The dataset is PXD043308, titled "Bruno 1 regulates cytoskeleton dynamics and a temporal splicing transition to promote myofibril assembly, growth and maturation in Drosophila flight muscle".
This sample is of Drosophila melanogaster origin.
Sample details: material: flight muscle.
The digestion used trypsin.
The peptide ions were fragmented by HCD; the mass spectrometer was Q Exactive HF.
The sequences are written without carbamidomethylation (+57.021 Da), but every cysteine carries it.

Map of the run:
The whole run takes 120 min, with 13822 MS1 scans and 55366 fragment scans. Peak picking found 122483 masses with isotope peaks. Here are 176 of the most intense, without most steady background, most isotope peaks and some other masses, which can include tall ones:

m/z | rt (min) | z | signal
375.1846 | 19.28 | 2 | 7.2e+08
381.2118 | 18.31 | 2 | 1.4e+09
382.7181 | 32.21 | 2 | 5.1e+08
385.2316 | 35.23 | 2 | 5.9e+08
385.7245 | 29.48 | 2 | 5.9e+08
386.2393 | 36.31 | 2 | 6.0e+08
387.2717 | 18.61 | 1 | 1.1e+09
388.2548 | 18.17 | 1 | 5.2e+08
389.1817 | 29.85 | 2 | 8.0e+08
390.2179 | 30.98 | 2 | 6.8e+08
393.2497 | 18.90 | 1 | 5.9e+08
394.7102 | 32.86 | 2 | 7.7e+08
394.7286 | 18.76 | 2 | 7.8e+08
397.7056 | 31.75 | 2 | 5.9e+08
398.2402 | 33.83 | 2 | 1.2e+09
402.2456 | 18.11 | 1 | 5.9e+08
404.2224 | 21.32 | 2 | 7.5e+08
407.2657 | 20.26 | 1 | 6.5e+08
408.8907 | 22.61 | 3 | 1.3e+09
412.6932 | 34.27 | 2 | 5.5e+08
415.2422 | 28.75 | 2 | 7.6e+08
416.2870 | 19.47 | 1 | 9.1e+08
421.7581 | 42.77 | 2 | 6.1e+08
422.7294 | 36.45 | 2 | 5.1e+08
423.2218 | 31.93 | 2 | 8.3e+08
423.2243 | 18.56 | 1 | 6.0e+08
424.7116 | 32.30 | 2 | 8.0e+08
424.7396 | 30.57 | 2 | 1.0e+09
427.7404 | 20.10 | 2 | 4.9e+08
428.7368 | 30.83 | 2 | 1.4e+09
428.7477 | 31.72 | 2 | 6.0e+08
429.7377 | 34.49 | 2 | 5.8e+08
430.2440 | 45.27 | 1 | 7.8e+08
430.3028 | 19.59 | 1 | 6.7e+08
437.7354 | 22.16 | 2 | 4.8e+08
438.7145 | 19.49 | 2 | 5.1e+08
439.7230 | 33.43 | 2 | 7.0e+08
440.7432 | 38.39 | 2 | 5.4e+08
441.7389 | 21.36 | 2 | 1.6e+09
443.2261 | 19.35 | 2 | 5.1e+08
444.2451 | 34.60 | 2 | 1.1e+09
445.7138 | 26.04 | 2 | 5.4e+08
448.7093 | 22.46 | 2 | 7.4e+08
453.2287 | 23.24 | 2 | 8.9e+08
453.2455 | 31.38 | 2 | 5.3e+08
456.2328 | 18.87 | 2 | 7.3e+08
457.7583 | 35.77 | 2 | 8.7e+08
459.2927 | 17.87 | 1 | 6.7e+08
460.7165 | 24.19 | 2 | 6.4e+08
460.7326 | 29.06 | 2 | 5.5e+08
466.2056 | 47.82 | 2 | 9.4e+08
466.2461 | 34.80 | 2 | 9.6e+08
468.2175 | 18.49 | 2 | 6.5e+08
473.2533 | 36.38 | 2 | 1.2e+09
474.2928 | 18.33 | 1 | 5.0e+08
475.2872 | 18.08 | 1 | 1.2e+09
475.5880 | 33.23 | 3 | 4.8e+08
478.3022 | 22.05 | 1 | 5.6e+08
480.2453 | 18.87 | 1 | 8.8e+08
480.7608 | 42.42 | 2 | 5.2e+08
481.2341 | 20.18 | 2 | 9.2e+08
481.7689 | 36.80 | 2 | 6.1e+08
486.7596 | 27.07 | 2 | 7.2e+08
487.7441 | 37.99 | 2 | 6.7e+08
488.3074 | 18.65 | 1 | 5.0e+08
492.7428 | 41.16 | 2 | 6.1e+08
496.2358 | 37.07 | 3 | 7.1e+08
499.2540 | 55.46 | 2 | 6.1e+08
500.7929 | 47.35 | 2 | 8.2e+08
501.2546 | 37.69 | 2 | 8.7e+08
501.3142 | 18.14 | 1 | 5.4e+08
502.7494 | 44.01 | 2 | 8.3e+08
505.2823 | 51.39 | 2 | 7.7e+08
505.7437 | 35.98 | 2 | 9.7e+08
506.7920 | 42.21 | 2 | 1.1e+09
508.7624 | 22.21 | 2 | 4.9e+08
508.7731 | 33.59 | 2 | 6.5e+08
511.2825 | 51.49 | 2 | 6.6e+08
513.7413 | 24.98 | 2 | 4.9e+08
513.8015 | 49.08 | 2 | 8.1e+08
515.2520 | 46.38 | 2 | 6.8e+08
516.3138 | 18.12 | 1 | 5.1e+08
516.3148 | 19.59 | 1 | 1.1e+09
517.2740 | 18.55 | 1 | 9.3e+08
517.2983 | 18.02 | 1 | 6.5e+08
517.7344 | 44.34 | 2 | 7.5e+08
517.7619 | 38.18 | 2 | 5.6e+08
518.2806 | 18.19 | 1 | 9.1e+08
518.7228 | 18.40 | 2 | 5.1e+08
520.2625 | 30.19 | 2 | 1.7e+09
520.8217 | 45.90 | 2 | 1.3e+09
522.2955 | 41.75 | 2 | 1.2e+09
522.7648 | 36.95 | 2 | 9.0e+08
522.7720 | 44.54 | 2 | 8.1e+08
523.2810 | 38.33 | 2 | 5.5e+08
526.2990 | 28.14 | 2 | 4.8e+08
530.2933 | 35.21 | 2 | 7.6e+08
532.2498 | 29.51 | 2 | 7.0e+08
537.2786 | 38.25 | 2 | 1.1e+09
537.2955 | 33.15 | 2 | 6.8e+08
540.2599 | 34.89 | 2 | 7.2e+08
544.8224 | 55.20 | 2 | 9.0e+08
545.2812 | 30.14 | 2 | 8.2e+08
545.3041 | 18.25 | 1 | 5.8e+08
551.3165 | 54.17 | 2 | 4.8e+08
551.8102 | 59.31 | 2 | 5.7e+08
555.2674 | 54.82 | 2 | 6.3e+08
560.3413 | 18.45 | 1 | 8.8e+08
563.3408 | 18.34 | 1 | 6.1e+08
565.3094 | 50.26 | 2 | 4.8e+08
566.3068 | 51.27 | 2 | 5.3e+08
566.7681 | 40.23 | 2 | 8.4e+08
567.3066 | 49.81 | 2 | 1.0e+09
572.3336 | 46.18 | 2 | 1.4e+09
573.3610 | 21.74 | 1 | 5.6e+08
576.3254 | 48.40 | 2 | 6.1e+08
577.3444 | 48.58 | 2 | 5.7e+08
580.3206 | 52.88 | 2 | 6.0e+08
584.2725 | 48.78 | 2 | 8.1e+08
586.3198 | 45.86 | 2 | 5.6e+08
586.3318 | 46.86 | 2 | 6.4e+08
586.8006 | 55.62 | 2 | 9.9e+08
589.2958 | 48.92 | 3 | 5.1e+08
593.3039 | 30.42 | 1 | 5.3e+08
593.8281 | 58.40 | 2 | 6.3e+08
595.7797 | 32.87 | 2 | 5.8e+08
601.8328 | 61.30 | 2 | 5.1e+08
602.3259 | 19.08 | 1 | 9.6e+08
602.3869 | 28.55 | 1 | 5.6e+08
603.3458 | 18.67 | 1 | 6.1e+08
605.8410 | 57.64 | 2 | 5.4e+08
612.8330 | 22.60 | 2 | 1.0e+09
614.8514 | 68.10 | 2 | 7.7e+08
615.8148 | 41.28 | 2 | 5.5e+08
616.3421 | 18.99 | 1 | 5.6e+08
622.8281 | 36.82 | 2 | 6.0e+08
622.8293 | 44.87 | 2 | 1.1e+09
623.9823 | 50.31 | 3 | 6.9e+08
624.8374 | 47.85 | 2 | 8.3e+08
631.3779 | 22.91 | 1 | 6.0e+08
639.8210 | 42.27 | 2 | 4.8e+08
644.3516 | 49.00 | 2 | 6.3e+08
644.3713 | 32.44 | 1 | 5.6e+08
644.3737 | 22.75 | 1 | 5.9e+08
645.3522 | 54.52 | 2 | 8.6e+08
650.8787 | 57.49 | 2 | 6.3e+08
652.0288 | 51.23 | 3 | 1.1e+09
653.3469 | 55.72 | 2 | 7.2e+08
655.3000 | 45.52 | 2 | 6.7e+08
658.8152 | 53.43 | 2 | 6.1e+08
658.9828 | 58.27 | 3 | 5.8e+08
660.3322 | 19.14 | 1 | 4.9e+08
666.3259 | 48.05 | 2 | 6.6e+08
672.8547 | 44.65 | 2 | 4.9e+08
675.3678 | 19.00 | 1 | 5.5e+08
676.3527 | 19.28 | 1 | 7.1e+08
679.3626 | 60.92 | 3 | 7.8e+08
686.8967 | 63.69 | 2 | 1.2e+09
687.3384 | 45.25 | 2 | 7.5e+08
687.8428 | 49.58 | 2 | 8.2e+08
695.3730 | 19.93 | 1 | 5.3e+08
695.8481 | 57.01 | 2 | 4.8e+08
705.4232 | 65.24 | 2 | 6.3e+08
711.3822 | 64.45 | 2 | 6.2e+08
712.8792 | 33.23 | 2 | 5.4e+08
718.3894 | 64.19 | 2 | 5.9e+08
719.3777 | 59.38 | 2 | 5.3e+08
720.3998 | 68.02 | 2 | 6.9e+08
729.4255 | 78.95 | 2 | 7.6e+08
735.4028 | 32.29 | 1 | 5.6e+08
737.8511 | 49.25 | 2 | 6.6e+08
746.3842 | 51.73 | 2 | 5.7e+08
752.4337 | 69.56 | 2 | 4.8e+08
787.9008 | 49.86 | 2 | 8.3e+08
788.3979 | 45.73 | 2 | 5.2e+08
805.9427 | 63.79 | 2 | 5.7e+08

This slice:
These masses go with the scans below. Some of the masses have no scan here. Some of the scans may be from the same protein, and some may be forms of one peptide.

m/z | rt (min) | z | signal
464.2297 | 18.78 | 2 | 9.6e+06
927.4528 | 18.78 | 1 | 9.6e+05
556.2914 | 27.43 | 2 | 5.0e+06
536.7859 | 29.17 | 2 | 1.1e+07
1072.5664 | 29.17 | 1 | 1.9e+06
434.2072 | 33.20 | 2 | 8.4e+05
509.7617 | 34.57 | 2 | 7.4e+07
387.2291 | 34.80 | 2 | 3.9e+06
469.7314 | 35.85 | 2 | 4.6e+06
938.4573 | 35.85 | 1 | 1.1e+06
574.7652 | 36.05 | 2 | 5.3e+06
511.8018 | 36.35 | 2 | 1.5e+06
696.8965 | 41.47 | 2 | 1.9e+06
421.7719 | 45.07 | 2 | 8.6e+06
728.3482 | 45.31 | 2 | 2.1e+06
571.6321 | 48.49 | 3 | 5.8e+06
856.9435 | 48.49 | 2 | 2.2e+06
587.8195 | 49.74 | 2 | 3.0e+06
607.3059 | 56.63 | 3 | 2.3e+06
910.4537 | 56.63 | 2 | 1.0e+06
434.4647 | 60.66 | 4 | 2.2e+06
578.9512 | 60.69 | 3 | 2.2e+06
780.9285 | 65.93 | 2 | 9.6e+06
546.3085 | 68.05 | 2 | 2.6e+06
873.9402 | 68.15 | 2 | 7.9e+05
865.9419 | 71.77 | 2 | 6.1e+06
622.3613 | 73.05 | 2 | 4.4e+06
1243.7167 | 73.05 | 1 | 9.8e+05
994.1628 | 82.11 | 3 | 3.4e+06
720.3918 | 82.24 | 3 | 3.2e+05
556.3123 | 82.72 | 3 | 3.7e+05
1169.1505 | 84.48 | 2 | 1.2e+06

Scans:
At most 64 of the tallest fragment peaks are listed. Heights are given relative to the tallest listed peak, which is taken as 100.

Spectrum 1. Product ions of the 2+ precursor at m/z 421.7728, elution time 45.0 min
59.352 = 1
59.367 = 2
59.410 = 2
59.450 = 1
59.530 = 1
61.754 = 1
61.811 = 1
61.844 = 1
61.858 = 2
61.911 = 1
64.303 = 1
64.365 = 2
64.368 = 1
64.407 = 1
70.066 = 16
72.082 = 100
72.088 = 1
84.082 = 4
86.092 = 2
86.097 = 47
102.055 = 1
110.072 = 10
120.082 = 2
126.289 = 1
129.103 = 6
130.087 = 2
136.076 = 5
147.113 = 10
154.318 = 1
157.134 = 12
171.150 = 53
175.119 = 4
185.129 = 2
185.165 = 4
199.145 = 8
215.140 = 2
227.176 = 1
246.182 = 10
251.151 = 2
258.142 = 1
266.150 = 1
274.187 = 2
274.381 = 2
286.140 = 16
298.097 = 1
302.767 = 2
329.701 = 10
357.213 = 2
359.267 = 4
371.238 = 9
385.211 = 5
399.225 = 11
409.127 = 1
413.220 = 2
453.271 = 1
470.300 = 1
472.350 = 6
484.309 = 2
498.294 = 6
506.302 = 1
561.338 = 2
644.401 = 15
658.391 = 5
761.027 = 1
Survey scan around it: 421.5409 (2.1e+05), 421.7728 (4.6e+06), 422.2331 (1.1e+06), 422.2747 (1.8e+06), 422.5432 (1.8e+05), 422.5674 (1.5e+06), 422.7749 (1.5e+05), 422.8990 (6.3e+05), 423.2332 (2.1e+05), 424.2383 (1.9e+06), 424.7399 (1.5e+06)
Identified fragments: 147.11 y1 | 246.18 y2 | 359.27 y3 | 472.35 y4 | 644.40 y6 | 199.15 b2 | 129.10 y1-H2O | 130.09 y1-NH3 | 171.15 a2 | 227.18 int. LL | 286.14 int. GDL | 385.21 int. VGDL | 399.23 int. GDLL | 72.08 V immonium | 84.08 K-NH3 immonium | 86.10 L/I immonium
Proposed sequence: VVGDLLVK, likely, 70%
Source protein: Mitochondrial proton/calcium exchanger protein (Letm1, P91927), if the peptide is right

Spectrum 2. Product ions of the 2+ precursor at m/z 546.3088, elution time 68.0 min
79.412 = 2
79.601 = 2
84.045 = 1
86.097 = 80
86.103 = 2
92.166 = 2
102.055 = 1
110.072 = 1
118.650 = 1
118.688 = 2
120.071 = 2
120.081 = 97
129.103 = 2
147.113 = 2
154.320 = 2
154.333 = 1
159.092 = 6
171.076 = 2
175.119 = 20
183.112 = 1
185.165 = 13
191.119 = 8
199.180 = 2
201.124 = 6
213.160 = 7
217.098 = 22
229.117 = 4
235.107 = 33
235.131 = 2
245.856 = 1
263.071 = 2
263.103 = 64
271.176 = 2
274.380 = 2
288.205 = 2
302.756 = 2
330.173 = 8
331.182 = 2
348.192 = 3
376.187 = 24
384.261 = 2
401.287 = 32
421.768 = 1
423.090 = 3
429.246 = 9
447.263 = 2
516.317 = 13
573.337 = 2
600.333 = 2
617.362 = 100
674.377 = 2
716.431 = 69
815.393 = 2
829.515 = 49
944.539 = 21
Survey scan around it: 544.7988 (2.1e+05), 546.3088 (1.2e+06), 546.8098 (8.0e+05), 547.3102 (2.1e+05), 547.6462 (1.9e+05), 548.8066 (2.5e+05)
Identified fragments: 175.12 y1 | 288.21 y2 | 401.29 y3 | 516.32 y4 | 617.36 y5 | 716.43 y6 | 829.52 y7 | 944.54 y8 | 263.10 b2 | 376.19 b3 | 271.18 y2-NH3 | 384.26 y3-NH3 | 600.33 y5-NH3 | 235.11 a2 | 348.19 a3 | 183.11 int. VT-H2O | 185.17 int. LV-CO | 201.12 int. VT | 213.16 int. LV | 229.12 int. DL | 86.10 L/I immonium | 120.08 F immonium
Proposed sequence: FDLVTDLIR, near certain, 99%
Source protein: GH23453p (CG8054, Q961H2)

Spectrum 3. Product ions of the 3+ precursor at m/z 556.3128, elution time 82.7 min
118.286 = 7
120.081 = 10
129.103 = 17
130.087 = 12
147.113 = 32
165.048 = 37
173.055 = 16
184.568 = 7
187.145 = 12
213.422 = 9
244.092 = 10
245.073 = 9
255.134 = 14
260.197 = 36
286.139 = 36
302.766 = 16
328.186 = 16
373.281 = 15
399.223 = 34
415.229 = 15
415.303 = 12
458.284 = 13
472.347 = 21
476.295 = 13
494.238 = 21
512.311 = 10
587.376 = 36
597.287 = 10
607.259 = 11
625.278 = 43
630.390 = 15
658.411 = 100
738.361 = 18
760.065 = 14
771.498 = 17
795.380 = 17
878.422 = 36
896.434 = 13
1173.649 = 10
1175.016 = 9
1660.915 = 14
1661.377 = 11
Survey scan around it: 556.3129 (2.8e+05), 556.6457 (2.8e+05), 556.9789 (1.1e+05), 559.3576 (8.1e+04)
Identified fragments: 147.11 y1 | 260.20 y2 | 373.28 y3 | 187.15 y3++ | 472.35 y4 | 587.38 y5 | 658.41 y6 | 771.50 y7 | 173.06 b2 | 244.09 b3 | 494.24 b5 | 625.28 b6 | 738.36 b7 | 795.38 b8 | 896.43 b9 | 129.10 y1-H2O | 130.09 y1-NH3 | 607.26 b6-H2O | 878.42 b9-H2O | 286.14 int. ADV | 328.19 int. DVL | 399.22 int. LADV
Proposed sequence: DGALHMIGTLADVLLK, near certain, 99%
Source protein: GH01576p (msk, Q86NK4)

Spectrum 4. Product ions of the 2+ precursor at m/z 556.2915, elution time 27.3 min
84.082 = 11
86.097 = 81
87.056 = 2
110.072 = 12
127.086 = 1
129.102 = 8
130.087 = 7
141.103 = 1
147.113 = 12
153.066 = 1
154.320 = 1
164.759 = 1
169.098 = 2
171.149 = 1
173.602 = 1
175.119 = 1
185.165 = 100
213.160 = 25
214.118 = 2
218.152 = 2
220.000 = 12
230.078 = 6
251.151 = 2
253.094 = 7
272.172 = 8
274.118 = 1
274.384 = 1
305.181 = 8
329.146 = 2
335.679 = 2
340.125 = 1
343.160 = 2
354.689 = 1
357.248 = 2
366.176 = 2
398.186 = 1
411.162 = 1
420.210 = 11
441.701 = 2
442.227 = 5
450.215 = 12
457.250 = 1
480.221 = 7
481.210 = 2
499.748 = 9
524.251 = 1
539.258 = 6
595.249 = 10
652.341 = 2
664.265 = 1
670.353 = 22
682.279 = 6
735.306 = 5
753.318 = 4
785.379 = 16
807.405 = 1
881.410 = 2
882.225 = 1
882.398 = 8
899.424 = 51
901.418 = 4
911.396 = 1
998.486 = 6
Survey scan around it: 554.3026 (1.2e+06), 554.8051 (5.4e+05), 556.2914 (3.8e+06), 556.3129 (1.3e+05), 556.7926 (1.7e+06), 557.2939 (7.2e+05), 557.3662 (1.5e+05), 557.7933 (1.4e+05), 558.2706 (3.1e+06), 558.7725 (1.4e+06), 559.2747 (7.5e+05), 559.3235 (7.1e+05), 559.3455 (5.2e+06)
Identified fragments: 147.11 y1 | 218.15 y2 | 305.18 y3 | 420.21 y4 | 670.35 y6 | 335.68 y6++ | 785.38 y7 | 899.42 y8 | 450.22 y8++ | 998.49 y9 | 499.75 y9++ | 213.16 b2 | 442.23 b4 | 807.41 b7 | 129.10 y1-H2O | 130.09 y1-NH3 | 539.26 y5-H2O | 652.34 y6-H2O | 881.41 y8-H2O | 882.40 y8-NH3 | 441.70 y8-NH3++ | 185.17 a2 | 214.12 int. VN | 230.08 int. ND | 251.15 int. IH | 253.09 int. HD | 329.15 int. VND | 340.13 int. HDS | 343.16 int. NDI | 366.18 int. DIH | 411.16 int. HDSA | 480.22 int. NDIH | 84.08 K-NH3 immonium | 86.10 L/I immonium | 87.06 N immonium | 110.07 H immonium
Proposed sequence: LVNDIHDSAK, near certain, 99%
Source protein: Mitochondrial proton/calcium exchanger protein (Letm1, P91927)

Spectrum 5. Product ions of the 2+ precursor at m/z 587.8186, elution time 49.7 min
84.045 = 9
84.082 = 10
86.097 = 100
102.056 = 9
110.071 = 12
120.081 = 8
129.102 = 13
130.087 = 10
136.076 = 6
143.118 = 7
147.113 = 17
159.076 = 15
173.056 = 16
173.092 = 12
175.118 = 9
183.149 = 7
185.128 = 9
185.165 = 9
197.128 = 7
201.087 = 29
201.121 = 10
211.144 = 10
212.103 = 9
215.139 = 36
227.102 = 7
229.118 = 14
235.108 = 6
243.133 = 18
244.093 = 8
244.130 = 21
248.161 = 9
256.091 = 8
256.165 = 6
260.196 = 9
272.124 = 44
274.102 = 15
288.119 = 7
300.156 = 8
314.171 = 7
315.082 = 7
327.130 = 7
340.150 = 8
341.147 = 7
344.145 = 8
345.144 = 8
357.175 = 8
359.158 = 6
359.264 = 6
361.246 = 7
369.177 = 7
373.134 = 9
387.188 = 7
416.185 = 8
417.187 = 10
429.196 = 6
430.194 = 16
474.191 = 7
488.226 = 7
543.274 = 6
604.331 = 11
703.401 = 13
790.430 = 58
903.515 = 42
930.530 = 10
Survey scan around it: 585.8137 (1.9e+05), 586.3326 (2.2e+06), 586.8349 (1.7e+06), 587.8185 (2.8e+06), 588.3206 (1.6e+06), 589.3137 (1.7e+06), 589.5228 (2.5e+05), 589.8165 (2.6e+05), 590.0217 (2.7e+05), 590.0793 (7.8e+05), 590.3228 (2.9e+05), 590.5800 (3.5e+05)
Identified fragments: 147.11 y1 | 248.16 y2 | 361.25 y3 | 604.33 y5 | 703.40 y6 | 790.43 y7 | 903.52 y8 | 173.06 b2 | 272.12 b3 | 129.10 y1-H2O | 130.09 y1-NH3 | 244.13 a3 | 197.13 int. IT-H2O | 215.14 int. IT | 243.13 int. EI | 244.09 int. NE | 357.18 int. NEI | 430.19 int. SVNE | 84.05 E-H2O immonium | 84.08 K-NH3 immonium | 86.10 L/I immonium | 102.06 E immonium
Proposed sequence: DGVISVNEITK, near certain, 99%
Source protein: Mitochondrial proton/calcium exchanger protein (Letm1, P91927)

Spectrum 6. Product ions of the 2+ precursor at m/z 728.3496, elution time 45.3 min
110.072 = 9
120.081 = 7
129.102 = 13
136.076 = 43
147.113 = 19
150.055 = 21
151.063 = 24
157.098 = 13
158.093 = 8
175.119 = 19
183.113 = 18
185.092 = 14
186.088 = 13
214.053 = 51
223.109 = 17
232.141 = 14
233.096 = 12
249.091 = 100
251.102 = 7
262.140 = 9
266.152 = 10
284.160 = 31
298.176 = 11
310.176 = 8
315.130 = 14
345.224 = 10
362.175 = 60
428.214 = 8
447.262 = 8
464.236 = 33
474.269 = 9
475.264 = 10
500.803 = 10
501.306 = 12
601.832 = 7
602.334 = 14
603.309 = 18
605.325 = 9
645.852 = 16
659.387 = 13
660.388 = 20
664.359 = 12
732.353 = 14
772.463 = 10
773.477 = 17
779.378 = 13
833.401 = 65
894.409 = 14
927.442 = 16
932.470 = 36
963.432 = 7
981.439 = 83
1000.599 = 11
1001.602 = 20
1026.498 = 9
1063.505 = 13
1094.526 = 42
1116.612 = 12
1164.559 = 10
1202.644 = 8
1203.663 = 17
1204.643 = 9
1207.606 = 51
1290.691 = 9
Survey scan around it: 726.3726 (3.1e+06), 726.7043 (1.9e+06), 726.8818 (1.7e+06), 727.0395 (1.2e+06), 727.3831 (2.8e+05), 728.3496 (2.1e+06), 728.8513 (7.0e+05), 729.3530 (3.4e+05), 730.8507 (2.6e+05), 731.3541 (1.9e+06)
Identified fragments: 147.11 y1 | 262.14 y2 | 464.24 y4 | 664.36 y6 | 779.38 y7 | 894.41 y8 | 981.44 y9 | 1094.53 y10 | 1207.61 y11 | 249.09 b2 | 362.18 b3 | 475.26 b4 | 129.10 y1-H2O | 963.43 y9-H2O | 185.09 b2-CH4SO | 298.18 b3-CH4SO | 447.26 a4
Proposed sequence: TM[Oxidation]LISDDSITTDK, near certain, 99%
Source protein: Mitochondrial proton/calcium exchanger protein (Letm1, P91927)

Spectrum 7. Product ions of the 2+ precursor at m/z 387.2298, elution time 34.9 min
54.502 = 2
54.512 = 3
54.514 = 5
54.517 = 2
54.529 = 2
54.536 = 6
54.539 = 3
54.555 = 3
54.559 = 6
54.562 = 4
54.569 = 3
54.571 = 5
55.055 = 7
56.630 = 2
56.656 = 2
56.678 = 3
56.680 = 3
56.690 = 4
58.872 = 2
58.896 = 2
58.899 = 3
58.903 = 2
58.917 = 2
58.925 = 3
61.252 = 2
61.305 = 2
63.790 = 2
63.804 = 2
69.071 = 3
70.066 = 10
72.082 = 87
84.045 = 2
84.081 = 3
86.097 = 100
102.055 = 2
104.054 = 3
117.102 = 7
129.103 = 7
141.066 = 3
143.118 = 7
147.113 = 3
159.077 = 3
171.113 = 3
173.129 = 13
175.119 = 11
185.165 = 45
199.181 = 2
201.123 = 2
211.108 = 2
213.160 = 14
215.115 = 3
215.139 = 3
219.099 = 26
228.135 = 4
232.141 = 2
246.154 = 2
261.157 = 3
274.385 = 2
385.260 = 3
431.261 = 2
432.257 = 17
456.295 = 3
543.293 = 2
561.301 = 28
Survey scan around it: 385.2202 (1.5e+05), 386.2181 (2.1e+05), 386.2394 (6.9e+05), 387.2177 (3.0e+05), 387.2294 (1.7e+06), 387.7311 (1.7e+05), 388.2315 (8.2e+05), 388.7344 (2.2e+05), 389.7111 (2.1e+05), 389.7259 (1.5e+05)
Identified fragments: 175.12 y1 | 232.14 y2 | 432.26 y4 | 561.30 y5 | 213.16 b2 | 215.12 y2-NH3 | 543.29 y5-H2O | 185.17 a2 | 143.12 int. IG-CO | 171.11 int. IG | 173.13 int. SI-CO | 201.12 int. SI | 72.08 V immonium | 84.05 E-H2O immonium | 86.10 L/I immonium | 102.06 E immonium
Proposed sequence: VLESIGR, likely, 75%
Source protein: Mitochondrial proton/calcium exchanger protein (Letm1, P91927), if the peptide is right

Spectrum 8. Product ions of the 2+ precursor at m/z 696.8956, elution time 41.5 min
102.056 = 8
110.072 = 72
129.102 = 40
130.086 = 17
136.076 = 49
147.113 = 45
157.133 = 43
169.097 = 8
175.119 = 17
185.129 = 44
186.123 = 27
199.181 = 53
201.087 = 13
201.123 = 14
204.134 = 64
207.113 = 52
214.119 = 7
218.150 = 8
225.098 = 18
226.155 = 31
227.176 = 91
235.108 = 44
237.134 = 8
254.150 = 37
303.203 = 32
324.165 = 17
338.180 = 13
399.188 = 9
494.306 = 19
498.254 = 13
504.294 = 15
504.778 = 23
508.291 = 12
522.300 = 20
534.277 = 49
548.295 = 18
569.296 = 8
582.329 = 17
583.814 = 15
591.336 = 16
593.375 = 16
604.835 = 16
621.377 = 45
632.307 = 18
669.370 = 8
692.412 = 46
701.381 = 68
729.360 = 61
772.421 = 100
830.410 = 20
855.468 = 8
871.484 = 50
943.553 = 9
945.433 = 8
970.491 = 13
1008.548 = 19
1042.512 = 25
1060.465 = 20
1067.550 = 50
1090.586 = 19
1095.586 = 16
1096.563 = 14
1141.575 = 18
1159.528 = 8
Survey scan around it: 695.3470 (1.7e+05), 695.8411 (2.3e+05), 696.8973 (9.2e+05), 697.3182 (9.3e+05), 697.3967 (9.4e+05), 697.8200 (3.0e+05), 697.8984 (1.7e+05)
Identified fragments: 147.11 y1 | 204.13 y2 | 303.20 y3 | 701.38 y7 | 772.42 y8 | 871.48 y9 | 1008.55 y10 | 504.78 y10++ | 1095.59 y11 | 548.30 y11++ | 604.84 y12++ | 185.13 b2 | 522.30 b5 | 621.38 b6 | 692.41 b7 | 1090.59 b11 | 129.10 y1-H2O | 130.09 y1-NH3 | 186.12 y2-H2O | 504.29 b5-H2O | 157.13 a2 | 494.31 a5 | 593.38 a6 | 169.10 int. AP | 199.18 int. IL-CO | 201.12 int. LS | 225.10 int. SH | 227.18 int. IL | 237.13 int. HV | 324.17 int. SHV | 338.18 int. LSH | 399.19 int. PATE | 498.25 int. PATEV | 102.06 E immonium | 110.07 H immonium
Proposed sequence: AILSHVAPATEVGK, near certain, 99%
Source protein: GH23453p (CG8054, Q961H2)

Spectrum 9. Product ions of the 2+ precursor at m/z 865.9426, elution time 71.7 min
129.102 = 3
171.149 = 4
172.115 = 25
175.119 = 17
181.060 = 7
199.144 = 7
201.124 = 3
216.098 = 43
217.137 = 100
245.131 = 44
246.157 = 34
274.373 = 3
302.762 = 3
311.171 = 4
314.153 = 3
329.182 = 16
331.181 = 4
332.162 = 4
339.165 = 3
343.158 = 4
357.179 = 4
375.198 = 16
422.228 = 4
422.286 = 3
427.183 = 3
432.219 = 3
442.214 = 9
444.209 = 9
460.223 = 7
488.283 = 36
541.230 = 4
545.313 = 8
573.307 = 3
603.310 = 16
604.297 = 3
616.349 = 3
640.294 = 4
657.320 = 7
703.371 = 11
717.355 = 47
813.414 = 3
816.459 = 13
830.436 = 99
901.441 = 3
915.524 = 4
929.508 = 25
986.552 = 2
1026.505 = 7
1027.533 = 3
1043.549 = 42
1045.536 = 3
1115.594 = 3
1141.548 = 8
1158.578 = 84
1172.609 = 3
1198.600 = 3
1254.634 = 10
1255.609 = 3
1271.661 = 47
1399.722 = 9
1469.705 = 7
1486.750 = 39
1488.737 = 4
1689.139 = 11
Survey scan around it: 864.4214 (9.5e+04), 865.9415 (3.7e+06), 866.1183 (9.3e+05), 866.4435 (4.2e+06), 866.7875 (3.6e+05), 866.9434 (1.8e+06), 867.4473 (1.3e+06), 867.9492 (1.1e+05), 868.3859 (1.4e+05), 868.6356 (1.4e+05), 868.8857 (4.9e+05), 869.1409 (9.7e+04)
Identified fragments: 175.12 y1 | 246.16 y2 | 375.20 y3 | 488.28 y4 | 603.31 y5 | 717.36 y6 | 830.44 y7 | 929.51 y8 | 1043.55 y9 | 1158.58 y10 | 1271.66 y11 | 1399.72 y12 | 1486.75 y13 | 245.13 b2 | 332.16 b3 | 460.22 b4 | 573.31 b5 | 901.44 b8 | 813.41 y7-NH3 | 1141.55 y10-NH3 | 1254.63 y11-NH3 | 314.15 b3-H2O | 442.21 b4-H2O | 217.14 a2 | 545.31 a5 | 201.12 int. IS | 216.10 int. SQ | 311.17 int. ISQ-H2O | 329.18 int. ISQ | 343.16 int. LDN | 357.18 int. QLD | 444.21 int. SQLD
Proposed sequence: MISQLDNVLNDLEAR, near certain, 99%
Source protein: Mitochondrial proton/calcium exchanger protein (Letm1, P91927)
Apparently also in the isolation window: VVVVEDHYQQGGLGEAVLSALAGER, charge 3, m/z 866.12; its peaks: 199.14 b2 | 432.22 y4 | 703.37 y7 | 816.46 y8 | 915.52 y9

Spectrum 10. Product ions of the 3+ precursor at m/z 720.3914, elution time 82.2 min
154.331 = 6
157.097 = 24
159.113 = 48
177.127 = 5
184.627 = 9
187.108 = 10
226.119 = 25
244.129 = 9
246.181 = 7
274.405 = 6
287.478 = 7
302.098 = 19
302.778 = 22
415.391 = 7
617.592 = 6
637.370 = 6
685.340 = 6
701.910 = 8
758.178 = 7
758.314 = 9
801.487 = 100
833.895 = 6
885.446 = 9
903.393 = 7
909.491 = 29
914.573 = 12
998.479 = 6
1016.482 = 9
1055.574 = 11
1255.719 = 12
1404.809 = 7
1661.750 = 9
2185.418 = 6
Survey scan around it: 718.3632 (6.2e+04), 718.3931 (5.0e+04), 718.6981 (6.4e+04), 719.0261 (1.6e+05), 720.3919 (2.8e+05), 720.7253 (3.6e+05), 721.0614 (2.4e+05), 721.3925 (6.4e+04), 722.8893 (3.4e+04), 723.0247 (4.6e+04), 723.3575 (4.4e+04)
Identified fragments: 246.18 y2 | 801.49 y7 | 914.57 y8 | 1255.72 y11 | 157.10 b2 | 244.13 b3 | 226.12 b3-H2O | 159.11 int. VS-CO | 187.11 int. VS | 302.10 int. DDA
Proposed sequence: GVSVDDALFGFHLPPFITVK, very likely, 90%
Source protein: Adenosine 5'-monophosphoramidase HINT3 (BP1006, Q6IIA4)

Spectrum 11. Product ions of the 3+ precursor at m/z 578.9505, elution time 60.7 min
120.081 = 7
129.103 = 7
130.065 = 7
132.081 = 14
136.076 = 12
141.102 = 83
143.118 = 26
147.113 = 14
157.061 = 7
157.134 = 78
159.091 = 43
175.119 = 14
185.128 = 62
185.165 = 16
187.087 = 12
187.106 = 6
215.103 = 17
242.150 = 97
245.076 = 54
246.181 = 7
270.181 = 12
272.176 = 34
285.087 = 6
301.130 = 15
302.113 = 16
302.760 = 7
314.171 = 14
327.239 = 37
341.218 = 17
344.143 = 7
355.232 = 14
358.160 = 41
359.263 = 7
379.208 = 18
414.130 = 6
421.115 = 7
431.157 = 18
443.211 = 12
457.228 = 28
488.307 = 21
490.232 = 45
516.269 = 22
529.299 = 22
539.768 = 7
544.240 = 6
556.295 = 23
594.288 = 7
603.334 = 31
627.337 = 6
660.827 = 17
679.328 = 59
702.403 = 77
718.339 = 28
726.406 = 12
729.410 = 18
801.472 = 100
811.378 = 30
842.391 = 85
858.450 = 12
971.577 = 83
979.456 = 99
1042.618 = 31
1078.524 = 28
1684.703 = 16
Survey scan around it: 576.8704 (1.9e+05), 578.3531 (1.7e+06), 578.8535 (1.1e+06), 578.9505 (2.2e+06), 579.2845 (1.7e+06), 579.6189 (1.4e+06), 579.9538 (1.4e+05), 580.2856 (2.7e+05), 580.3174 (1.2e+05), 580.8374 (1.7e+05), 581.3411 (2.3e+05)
Identified fragments: 175.12 y1 | 379.21 y3 | 516.27 y4 | 679.33 y5 | 842.39 y6 | 979.46 y7 | 490.23 y7++ | 1078.52 y8 | 539.77 y8++ | 660.83 y10++ | 718.34 y11++ | 811.38 y12++ | 544.24 b4 | 272.18 a2 | 358.16 int. DEL | 431.16 int. WDE | 457.23 int. DELV | 120.08 F immonium | 136.08 Y immonium | 159.09 W immonium
Proposed sequence: IWDELVHYYHGFR, near certain, 99%
Source protein: Mitochondrial proton/calcium exchanger protein (Letm1, P91927)

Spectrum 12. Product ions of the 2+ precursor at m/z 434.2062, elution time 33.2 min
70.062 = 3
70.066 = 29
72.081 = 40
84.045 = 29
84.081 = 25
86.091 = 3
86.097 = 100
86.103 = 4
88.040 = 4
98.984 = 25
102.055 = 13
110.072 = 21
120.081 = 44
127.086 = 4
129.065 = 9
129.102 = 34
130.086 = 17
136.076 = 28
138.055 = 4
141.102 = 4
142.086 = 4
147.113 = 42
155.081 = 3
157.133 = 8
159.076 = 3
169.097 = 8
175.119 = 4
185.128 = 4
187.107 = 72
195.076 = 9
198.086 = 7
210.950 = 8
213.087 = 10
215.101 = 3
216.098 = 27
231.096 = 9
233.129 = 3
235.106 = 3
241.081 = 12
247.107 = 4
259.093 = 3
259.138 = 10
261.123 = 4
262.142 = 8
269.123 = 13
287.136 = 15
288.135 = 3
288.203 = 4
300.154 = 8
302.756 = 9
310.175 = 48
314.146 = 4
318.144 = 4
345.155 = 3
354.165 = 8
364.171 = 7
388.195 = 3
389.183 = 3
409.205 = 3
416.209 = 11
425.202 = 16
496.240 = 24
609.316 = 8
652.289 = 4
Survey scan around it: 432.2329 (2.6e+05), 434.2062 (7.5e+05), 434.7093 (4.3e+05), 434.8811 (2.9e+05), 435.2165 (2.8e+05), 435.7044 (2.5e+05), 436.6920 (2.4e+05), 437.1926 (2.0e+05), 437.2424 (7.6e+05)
Identified fragments: 147.11 y1 | 310.18 y2 | 425.20 y3 | 496.24 y4 | 609.32 y5 | 259.09 b2 | 129.10 y1-H2O | 130.09 y1-NH3 | 241.08 b2-H2O | 354.17 b3-H2O | 102.06 a1 | 231.10 a2 | 300.15 int. LAD | 84.05 E-H2O immonium | 84.08 K-NH3 immonium | 86.10 L/I immonium | 88.04 D immonium | 136.08 Y immonium
Proposed sequence: EELADYK, very likely, 90%
Source protein: Mitochondrial proton/calcium exchanger protein (Letm1, P91927)

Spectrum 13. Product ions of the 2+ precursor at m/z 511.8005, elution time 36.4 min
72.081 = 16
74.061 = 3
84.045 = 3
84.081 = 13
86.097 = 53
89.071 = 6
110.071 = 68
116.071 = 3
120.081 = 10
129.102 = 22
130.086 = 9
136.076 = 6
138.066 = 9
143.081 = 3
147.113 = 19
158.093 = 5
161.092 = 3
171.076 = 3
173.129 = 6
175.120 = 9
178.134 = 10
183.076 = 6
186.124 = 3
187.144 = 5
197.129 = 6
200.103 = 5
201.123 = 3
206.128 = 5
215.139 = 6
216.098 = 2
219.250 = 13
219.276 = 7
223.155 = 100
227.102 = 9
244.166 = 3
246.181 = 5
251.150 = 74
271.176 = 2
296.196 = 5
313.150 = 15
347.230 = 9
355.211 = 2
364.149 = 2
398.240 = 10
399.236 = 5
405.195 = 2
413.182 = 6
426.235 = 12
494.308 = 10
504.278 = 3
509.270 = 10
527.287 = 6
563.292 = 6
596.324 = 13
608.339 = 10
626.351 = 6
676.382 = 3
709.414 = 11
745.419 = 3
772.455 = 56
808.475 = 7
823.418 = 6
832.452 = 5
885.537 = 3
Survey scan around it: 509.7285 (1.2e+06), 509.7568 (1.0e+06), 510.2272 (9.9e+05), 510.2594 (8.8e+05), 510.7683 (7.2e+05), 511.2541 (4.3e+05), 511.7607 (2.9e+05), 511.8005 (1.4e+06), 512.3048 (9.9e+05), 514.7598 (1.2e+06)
Identified fragments: 147.11 y1 | 246.18 y2 | 347.23 y3 | 772.46 y7 | 885.54 y8 | 251.15 b2 | 563.29 b5 | 676.38 b6 | 129.10 y1-H2O | 130.09 y1-NH3 | 223.16 a2 | 173.13 int. TV-CO | 187.14 int. IT-CO | 197.13 int. IT-H2O | 201.12 int. TV | 215.14 int. IT | 216.10 int. TN | 313.15 int. PTN | 426.24 int. LPTN | 626.35 int. PTNITV | 72.08 V immonium | 74.06 T immonium | 84.08 K-NH3 immonium | 86.10 L/I immonium | 110.07 H immonium
Proposed sequence: HLPTNITVK, very likely, 90%
Source protein: AT22563p2 (Dmel\CG30100, A1ZAD7)

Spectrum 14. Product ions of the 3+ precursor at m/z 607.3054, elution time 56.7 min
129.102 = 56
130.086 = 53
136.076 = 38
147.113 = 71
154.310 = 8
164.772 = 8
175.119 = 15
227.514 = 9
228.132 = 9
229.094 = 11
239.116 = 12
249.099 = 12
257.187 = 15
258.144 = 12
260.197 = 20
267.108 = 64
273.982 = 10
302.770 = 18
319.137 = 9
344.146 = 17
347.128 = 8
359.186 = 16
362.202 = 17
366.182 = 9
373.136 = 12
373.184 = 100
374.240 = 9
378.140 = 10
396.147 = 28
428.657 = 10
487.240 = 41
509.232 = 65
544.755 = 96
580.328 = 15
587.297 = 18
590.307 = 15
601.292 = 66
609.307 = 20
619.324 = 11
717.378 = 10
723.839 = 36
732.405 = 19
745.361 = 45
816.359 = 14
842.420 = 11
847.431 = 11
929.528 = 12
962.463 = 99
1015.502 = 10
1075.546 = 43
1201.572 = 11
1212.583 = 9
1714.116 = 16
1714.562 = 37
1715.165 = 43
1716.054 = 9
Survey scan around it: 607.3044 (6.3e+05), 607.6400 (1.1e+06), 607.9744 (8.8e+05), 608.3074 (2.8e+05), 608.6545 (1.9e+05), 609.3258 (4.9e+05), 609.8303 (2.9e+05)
Identified fragments: 147.11 y1 | 260.20 y2 | 374.24 y3 | 619.32 y5 | 732.41 y6 | 847.43 y7 | 962.46 y8 | 1075.55 y9 | 1212.58 y10 | 267.11 b2 | 396.15 b3 | 509.23 b4 | 745.36 b6 | 373.18 b6++ | 487.24 b8++ | 544.76 b9++ | 1201.57 b10 | 601.29 b10++ | 723.84 b12++ | 129.10 y1-H2O | 130.09 y1-NH3 | 249.10 b2-H2O | 378.14 b3-H2O | 239.12 a2 | 228.13 int. NI | 229.09 int. NN | 344.15 int. IDD
Proposed sequence: HEEIVHIDDLMNNIK, near certain, 99%
Source protein: Mitochondrial proton/calcium exchanger protein (Letm1, P91927)

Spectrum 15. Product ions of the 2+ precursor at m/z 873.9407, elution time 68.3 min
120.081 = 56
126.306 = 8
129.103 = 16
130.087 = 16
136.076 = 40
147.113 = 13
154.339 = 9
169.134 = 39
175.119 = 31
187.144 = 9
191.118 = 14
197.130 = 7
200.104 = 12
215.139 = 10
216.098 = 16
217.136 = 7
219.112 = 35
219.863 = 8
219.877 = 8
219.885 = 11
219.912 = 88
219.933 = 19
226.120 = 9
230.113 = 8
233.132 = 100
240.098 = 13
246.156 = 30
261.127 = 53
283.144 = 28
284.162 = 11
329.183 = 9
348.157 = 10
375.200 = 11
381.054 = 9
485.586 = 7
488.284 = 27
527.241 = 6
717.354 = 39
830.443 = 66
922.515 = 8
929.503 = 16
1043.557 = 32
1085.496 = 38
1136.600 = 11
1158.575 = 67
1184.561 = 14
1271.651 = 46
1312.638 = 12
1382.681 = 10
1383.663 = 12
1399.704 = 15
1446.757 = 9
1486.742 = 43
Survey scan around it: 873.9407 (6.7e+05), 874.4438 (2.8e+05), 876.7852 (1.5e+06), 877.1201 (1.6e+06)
Compared with scan 9, this peptide measures about 16.00 Da heavier. The peaks in common include that scan's y6, y7, y8, y9, y10, y11, y12 and y13. Moved by the same mass: scan 9's b2 to 261.13, b3 to 348.16.
Identified fragments: 175.12 y1 | 246.16 y2 | 375.20 y3 | 488.28 y4 | 717.35 y6 | 830.44 y7 | 929.50 y8 | 1043.56 y9 | 1158.58 y10 | 1271.65 y11 | 1399.70 y12 | 1486.74 y13 | 261.13 b2 | 348.16 b3 | 1382.68 y12-NH3 | 197.13 b2-CH4SO | 284.16 b3-CH4SO | 233.13 a2 | 216.10 int. SQ | 329.18 int. ISQ
Proposed sequence: M[Oxidation]ISQLDNVLNDLEAR, near certain, 99%
Source protein: Mitochondrial proton/calcium exchanger protein (Letm1, P91927)

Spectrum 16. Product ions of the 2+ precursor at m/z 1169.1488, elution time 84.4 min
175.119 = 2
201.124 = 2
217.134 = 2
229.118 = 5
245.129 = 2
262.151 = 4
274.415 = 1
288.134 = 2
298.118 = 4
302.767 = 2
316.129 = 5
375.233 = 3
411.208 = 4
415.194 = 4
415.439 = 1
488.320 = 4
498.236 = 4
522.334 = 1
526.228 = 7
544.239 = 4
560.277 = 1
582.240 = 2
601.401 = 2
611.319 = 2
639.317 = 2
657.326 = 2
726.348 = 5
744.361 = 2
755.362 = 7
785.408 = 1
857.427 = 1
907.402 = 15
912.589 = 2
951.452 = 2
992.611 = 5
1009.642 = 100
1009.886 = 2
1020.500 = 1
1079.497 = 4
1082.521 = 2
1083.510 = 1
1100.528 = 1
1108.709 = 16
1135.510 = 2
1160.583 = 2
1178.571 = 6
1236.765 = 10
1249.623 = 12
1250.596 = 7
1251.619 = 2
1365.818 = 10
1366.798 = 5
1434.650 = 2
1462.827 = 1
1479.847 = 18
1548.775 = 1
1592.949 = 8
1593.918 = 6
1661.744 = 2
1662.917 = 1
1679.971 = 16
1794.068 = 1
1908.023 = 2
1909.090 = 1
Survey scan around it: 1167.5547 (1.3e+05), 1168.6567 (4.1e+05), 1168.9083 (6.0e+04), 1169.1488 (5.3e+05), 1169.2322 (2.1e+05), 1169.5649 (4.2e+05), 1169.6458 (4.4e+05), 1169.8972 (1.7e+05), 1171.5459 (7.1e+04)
Identified fragments: 175.12 y1 | 262.15 y2 | 375.23 y3 | 488.32 y4 | 601.40 y5 | 912.59 y8 | 1009.64 y9 | 1108.71 y10 | 1236.77 y11 | 1365.82 y12 | 1479.85 y13 | 1592.95 y14 | 1679.97 y15 | 316.13 b2 | 544.24 b4 | 657.33 b5 | 744.36 b6 | 1100.53 b9 | 992.61 y9-NH3 | 1462.83 y13-NH3 | 298.12 b2-H2O | 411.21 b3-H2O | 526.23 b4-H2O | 639.32 b5-H2O | 726.35 b6-H2O | 1082.52 b9-H2O | 1083.51 b9-NH3 | 288.13 a2 | 201.12 int. LS | 229.12 int. ID
Proposed sequence: EWIDLSLNEQVPPTLLLLSR at M+1, near certain, 99%
Source protein: Mitochondrial proton/calcium exchanger protein (Letm1, P91927)

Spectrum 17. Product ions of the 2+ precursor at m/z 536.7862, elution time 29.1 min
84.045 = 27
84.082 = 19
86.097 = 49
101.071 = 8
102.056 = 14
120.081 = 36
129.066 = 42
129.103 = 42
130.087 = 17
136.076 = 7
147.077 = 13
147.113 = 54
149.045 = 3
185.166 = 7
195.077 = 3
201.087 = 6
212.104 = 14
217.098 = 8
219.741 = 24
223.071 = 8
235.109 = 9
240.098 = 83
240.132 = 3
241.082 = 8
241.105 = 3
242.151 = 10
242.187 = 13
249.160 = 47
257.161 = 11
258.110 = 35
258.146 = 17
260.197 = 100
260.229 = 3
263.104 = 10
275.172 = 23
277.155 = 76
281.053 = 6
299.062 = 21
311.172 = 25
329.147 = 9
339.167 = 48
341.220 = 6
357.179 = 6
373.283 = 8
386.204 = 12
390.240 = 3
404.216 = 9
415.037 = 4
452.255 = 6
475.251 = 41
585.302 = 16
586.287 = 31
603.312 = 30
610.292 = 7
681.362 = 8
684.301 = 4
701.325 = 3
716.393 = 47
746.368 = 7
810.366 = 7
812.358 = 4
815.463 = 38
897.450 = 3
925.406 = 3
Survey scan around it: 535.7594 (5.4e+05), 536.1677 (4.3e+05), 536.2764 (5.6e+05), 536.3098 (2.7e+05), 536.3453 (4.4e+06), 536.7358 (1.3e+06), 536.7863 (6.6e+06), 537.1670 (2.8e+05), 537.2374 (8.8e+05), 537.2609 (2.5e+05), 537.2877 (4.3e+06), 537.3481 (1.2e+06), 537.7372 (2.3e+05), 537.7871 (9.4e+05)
Identified fragments: 147.11 y1 | 275.17 y2 | 404.22 y3 | 475.25 y4 | 603.31 y5 | 716.39 y6 | 815.46 y7 | 258.11 b2 | 357.18 b3 | 129.10 y1-H2O | 130.09 y1-NH3 | 257.16 y2-H2O | 258.15 y2-NH3 | 386.20 y3-H2O | 585.30 y5-H2O | 586.29 y5-NH3 | 240.10 b2-H2O | 241.08 b2-NH3 | 339.17 b3-H2O | 452.26 b4-H2O | 102.06 a1 | 201.09 int. AE | 242.15 int. LQ | 329.15 int. QAE | 341.22 int. QVL | 84.05 E-H2O immonium | 84.08 K-NH3 immonium | 86.10 L/I immonium | 101.07 Q immonium
Proposed sequence: EQVLQAEQK, near certain, 99%
Source protein: Mitochondrial proton/calcium exchanger protein (Letm1, P91927)

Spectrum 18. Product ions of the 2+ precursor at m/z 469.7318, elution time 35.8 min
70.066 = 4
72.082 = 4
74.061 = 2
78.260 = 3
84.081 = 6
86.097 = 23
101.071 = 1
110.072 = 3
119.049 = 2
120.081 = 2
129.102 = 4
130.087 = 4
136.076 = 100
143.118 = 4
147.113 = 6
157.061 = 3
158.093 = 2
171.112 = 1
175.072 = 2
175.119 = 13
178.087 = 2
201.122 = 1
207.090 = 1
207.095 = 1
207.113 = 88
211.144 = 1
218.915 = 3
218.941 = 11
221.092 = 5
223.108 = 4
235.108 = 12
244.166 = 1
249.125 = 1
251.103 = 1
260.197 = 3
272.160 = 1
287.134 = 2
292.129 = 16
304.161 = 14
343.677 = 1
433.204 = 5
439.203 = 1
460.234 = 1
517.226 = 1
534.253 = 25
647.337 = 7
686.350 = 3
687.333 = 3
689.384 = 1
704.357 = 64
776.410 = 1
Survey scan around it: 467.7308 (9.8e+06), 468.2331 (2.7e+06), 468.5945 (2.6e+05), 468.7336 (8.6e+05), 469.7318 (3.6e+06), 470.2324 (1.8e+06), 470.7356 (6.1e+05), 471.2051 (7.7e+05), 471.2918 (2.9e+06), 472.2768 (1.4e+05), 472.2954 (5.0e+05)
Identified fragments: 175.12 y1 | 304.16 y2 | 433.20 y3 | 534.25 y4 | 647.34 y5 | 704.36 y6 | 235.11 b2 | 292.13 b3 | 158.09 y1-NH3 | 287.13 y2-NH3 | 517.23 y4-NH3 | 686.35 y6-H2O | 687.33 y6-NH3 | 343.68 y6-H2O++ | 207.11 a2 | 143.12 int. GL-CO | 171.11 int. GL | 221.09 int. YG | 272.16 int. GLT | 74.06 T immonium | 86.10 L/I immonium | 136.08 Y immonium
Proposed sequence: AYGLTEER, near certain, 99%
Source protein: Mitochondrial proton/calcium exchanger protein (Letm1, P91927)

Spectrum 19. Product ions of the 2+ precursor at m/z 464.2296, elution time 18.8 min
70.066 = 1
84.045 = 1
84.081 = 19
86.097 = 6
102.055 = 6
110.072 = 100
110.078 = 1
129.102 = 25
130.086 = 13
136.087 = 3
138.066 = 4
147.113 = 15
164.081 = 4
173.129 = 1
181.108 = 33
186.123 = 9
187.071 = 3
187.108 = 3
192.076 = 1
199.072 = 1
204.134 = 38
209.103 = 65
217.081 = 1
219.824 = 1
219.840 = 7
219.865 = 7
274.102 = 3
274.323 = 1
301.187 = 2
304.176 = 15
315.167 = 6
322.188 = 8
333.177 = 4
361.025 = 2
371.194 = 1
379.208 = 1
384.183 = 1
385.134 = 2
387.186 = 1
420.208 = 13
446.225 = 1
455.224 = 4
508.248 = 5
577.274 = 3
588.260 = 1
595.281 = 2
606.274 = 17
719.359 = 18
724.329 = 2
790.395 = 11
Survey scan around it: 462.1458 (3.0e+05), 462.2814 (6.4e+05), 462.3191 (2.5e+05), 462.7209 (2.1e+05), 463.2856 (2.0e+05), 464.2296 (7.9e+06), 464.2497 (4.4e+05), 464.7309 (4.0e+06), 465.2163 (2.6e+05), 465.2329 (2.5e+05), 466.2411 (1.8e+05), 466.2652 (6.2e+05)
Identified fragments: 147.11 y1 | 204.13 y2 | 333.18 y3 | 420.21 y4 | 606.27 y6 | 719.36 y7 | 790.40 y8 | 209.10 b2 | 322.19 b3 | 379.21 b4 | 508.25 b5 | 595.28 b6 | 724.33 b7 | 129.10 y1-H2O | 130.09 y1-NH3 | 186.12 y2-H2O | 187.11 y2-NH3 | 315.17 y3-H2O | 588.26 y6-H2O | 387.19 y8-NH3++ | 304.18 b3-H2O | 577.27 b6-H2O | 181.11 a2 | 455.22 prec-H2O++ | 187.07 int. GE | 199.07 int. ES-H2O | 217.08 int. ES | 274.10 int. GES | 371.19 int. AIGE | 84.05 E-H2O immonium | 84.08 K-NH3 immonium | 86.10 L/I immonium | 102.06 E immonium | 110.07 H immonium
Proposed sequence: HAIGESEGK, near certain, 99%
Source protein: Mitochondrial proton/calcium exchanger protein (Letm1, P91927)

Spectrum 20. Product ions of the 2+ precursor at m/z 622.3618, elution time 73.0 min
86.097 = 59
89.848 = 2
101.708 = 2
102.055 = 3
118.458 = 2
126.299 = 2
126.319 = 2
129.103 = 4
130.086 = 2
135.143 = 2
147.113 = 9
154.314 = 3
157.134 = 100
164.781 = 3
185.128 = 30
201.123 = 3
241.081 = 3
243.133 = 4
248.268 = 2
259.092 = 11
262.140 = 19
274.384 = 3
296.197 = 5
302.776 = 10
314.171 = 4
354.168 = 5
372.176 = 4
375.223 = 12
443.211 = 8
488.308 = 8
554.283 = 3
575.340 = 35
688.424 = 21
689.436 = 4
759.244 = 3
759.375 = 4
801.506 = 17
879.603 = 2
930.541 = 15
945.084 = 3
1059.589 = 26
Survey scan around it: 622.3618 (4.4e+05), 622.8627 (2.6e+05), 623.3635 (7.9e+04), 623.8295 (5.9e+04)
Identified fragments: 147.11 y1 | 262.14 y2 | 375.22 y3 | 488.31 y4 | 575.34 y5 | 688.42 y6 | 801.51 y7 | 930.54 y8 | 1059.59 y9 | 185.13 b2 | 314.17 b3 | 443.21 b4 | 129.10 y1-H2O | 130.09 y1-NH3 | 157.13 a2 | 201.12 int. IS | 241.08 int. EE-H2O | 243.13 int. IE | 259.09 int. EE | 354.17 int. IEE-H2O | 372.18 int. IEE | 86.10 L/I immonium | 102.06 E immonium
Proposed sequence: AIEELISLLDK, near certain, 99%
Source protein: Mitochondrial proton/calcium exchanger protein (Letm1, P91927)

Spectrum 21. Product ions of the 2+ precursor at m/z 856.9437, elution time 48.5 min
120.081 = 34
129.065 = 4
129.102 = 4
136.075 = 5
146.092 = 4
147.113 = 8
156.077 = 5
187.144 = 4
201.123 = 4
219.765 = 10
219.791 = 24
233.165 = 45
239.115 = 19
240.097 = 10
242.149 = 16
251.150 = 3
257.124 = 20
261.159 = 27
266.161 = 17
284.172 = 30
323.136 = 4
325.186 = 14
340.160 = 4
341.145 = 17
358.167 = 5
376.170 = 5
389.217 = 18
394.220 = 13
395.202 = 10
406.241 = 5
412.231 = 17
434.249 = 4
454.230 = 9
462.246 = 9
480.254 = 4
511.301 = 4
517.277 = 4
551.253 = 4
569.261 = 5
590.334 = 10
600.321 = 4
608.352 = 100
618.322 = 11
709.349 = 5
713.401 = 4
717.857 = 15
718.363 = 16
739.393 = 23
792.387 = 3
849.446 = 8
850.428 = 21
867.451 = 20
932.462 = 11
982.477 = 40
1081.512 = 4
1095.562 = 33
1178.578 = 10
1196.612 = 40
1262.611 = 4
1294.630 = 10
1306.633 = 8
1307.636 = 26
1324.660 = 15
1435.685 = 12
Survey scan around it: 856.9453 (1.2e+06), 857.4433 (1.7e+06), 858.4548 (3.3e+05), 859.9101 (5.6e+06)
Identified fragments: 147.11 y1 | 284.17 y2 | 412.23 y3 | 511.30 y4 | 608.35 y5 | 739.39 y6 | 867.45 y7 | 982.48 y8 | 1095.56 y9 | 1196.61 y10 | 1324.66 y11 | 261.16 b2 | 389.22 b3 | 517.28 b4 | 618.32 b5 | 129.10 y1-H2O | 266.16 y2-H2O | 394.22 y3-H2O | 395.20 y3-NH3 | 850.43 y7-NH3 | 1307.64 y11-NH3 | 717.86 y12-H2O++ | 713.40 b6-H2O | 233.17 a2 | 590.33 a5 | 242.15 int. LQ | 257.12 int. QQ | 325.19 int. PVQ | 462.25 int. PVQH | 120.08 F immonium | 718.36 y12-H2O++ isotope
Proposed sequence: FLQQTLDQMPVQHK, near certain, 99%
Source protein: Mitochondrial proton/calcium exchanger protein (Letm1, P91927)

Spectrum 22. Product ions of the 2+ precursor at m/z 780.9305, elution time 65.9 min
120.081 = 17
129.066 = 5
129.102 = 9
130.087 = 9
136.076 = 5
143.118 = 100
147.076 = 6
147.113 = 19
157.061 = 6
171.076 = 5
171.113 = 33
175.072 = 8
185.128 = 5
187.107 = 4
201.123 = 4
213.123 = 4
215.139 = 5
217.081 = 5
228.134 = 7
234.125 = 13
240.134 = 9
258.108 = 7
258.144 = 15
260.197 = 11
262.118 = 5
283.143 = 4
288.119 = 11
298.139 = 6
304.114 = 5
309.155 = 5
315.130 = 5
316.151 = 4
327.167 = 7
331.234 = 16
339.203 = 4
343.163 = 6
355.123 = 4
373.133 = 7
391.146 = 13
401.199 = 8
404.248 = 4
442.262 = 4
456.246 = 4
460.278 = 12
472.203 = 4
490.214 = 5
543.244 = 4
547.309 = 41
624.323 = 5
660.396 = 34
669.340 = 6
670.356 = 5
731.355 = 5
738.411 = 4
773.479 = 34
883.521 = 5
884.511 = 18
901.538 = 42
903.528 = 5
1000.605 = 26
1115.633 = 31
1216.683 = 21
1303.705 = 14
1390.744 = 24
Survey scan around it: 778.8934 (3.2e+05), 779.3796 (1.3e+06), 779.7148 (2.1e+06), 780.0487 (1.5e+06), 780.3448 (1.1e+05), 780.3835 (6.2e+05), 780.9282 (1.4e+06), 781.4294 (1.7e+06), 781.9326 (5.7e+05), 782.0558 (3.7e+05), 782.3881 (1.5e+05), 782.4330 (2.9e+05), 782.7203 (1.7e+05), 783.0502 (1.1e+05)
Identified fragments: 147.11 y1 | 260.20 y2 | 331.23 y3 | 460.28 y4 | 547.31 y5 | 660.40 y6 | 773.48 y7 | 901.54 y8 | 1000.61 y9 | 1115.63 y10 | 1216.68 y11 | 1303.71 y12 | 1390.74 y13 | 171.11 b2 | 258.14 b3 | 129.10 y1-H2O | 130.09 y1-NH3 | 442.26 y4-H2O | 883.52 y8-H2O | 884.51 y8-NH3 | 240.13 b3-H2O | 327.17 b4-H2O | 543.24 b6-H2O | 143.12 a2 | 147.08 int. SS-CO | 157.06 int. SS-H2O | 175.07 int. SS | 185.13 int. AL | 201.12 int. IS | 217.08 int. TD | 228.13 int. VQ | 288.12 int. SEA | 298.14 int. TDV-H2O | 304.11 int. STD | 316.15 int. TDV | 343.16 int. DVQ | 391.15 int. SSTD | 456.25 int. DVQL
Proposed sequence: GISSTDVQLLSEALK, near certain, 99%
Source protein: Mitochondrial proton/calcium exchanger protein (Letm1, P91927)

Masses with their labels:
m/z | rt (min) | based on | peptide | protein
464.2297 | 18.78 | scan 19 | HAIGESEGK | Letm1
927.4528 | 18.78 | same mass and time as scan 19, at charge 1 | HAIGESEGK | Letm1
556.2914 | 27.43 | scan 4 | LVNDIHDSAK | Letm1
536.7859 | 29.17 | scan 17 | EQVLQAEQK | Letm1
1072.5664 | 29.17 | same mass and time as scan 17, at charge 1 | EQVLQAEQK | Letm1
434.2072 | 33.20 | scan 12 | EELADYK | Letm1
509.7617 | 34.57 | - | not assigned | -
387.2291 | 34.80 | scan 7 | VLESIGR (uncertain) | Letm1, if the peptide is right
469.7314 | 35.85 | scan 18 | AYGLTEER | Letm1
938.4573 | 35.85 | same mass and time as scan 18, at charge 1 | AYGLTEER | Letm1
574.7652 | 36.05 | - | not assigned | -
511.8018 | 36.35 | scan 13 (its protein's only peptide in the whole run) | HLPTNITVK | AT22563p2 (A1ZAD7) (rests on one peptide)
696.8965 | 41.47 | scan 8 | AILSHVAPATEVGK | GH23453p (Q961H2)
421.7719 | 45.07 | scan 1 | VVGDLLVK (uncertain) | Letm1, if the peptide is right
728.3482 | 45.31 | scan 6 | TM[Oxidation]LISDDSITTDK | Letm1
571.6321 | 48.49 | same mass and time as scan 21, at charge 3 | FLQQTLDQMPVQHK | Letm1
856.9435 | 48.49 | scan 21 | FLQQTLDQMPVQHK | Letm1
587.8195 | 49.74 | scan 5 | DGVISVNEITK | Letm1
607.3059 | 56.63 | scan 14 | HEEIVHIDDLMNNIK | Letm1
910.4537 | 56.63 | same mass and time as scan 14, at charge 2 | HEEIVHIDDLMNNIK | Letm1
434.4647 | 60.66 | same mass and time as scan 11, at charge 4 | IWDELVHYYHGFR | Letm1
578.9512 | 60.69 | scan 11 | IWDELVHYYHGFR | Letm1
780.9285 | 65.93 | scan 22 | GISSTDVQLLSEALK | Letm1
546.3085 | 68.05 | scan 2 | FDLVTDLIR | GH23453p (Q961H2)
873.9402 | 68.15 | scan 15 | M[Oxidation]ISQLDNVLNDLEAR | Letm1
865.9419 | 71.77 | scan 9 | MISQLDNVLNDLEAR | Letm1
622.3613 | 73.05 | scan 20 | AIEELISLLDK | Letm1
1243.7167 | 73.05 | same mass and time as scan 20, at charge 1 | AIEELISLLDK | Letm1
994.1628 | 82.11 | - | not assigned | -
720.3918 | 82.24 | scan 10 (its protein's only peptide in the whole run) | GVSVDDALFGFHLPPFITVK | Adenosine 5'-monophosphoramidase HINT3 (Q6IIA4) (rests on one peptide)
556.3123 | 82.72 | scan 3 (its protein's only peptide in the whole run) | DGALHMIGTLADVLLK | msk (rests on one peptide)
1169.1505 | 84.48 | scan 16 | EWIDLSLNEQVPPTLLLLSR at M+1 | Letm1

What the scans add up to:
- Scans 2 and 8: 2 peptides of GH23453p (CG8054, Q961H2). These scans cover residues 289-297 and 423-436 of its 507 residues.
- Scans 4, 5, 6, 9, 11, 12, 14, 15, 16, 17, 18, 19, 20, 21 and 22: 14 peptides of Mitochondrial proton/calcium exchanger protein (Letm1, P91927). These scans cover residues 185-197, 291-304, 414-421, 428-460, 478-486, 556-570, 590-596, 629-643, 704-714, 747-761, 813-832 and 861-870 of its 1013 residues. Scans 1 and 7 may belong here too.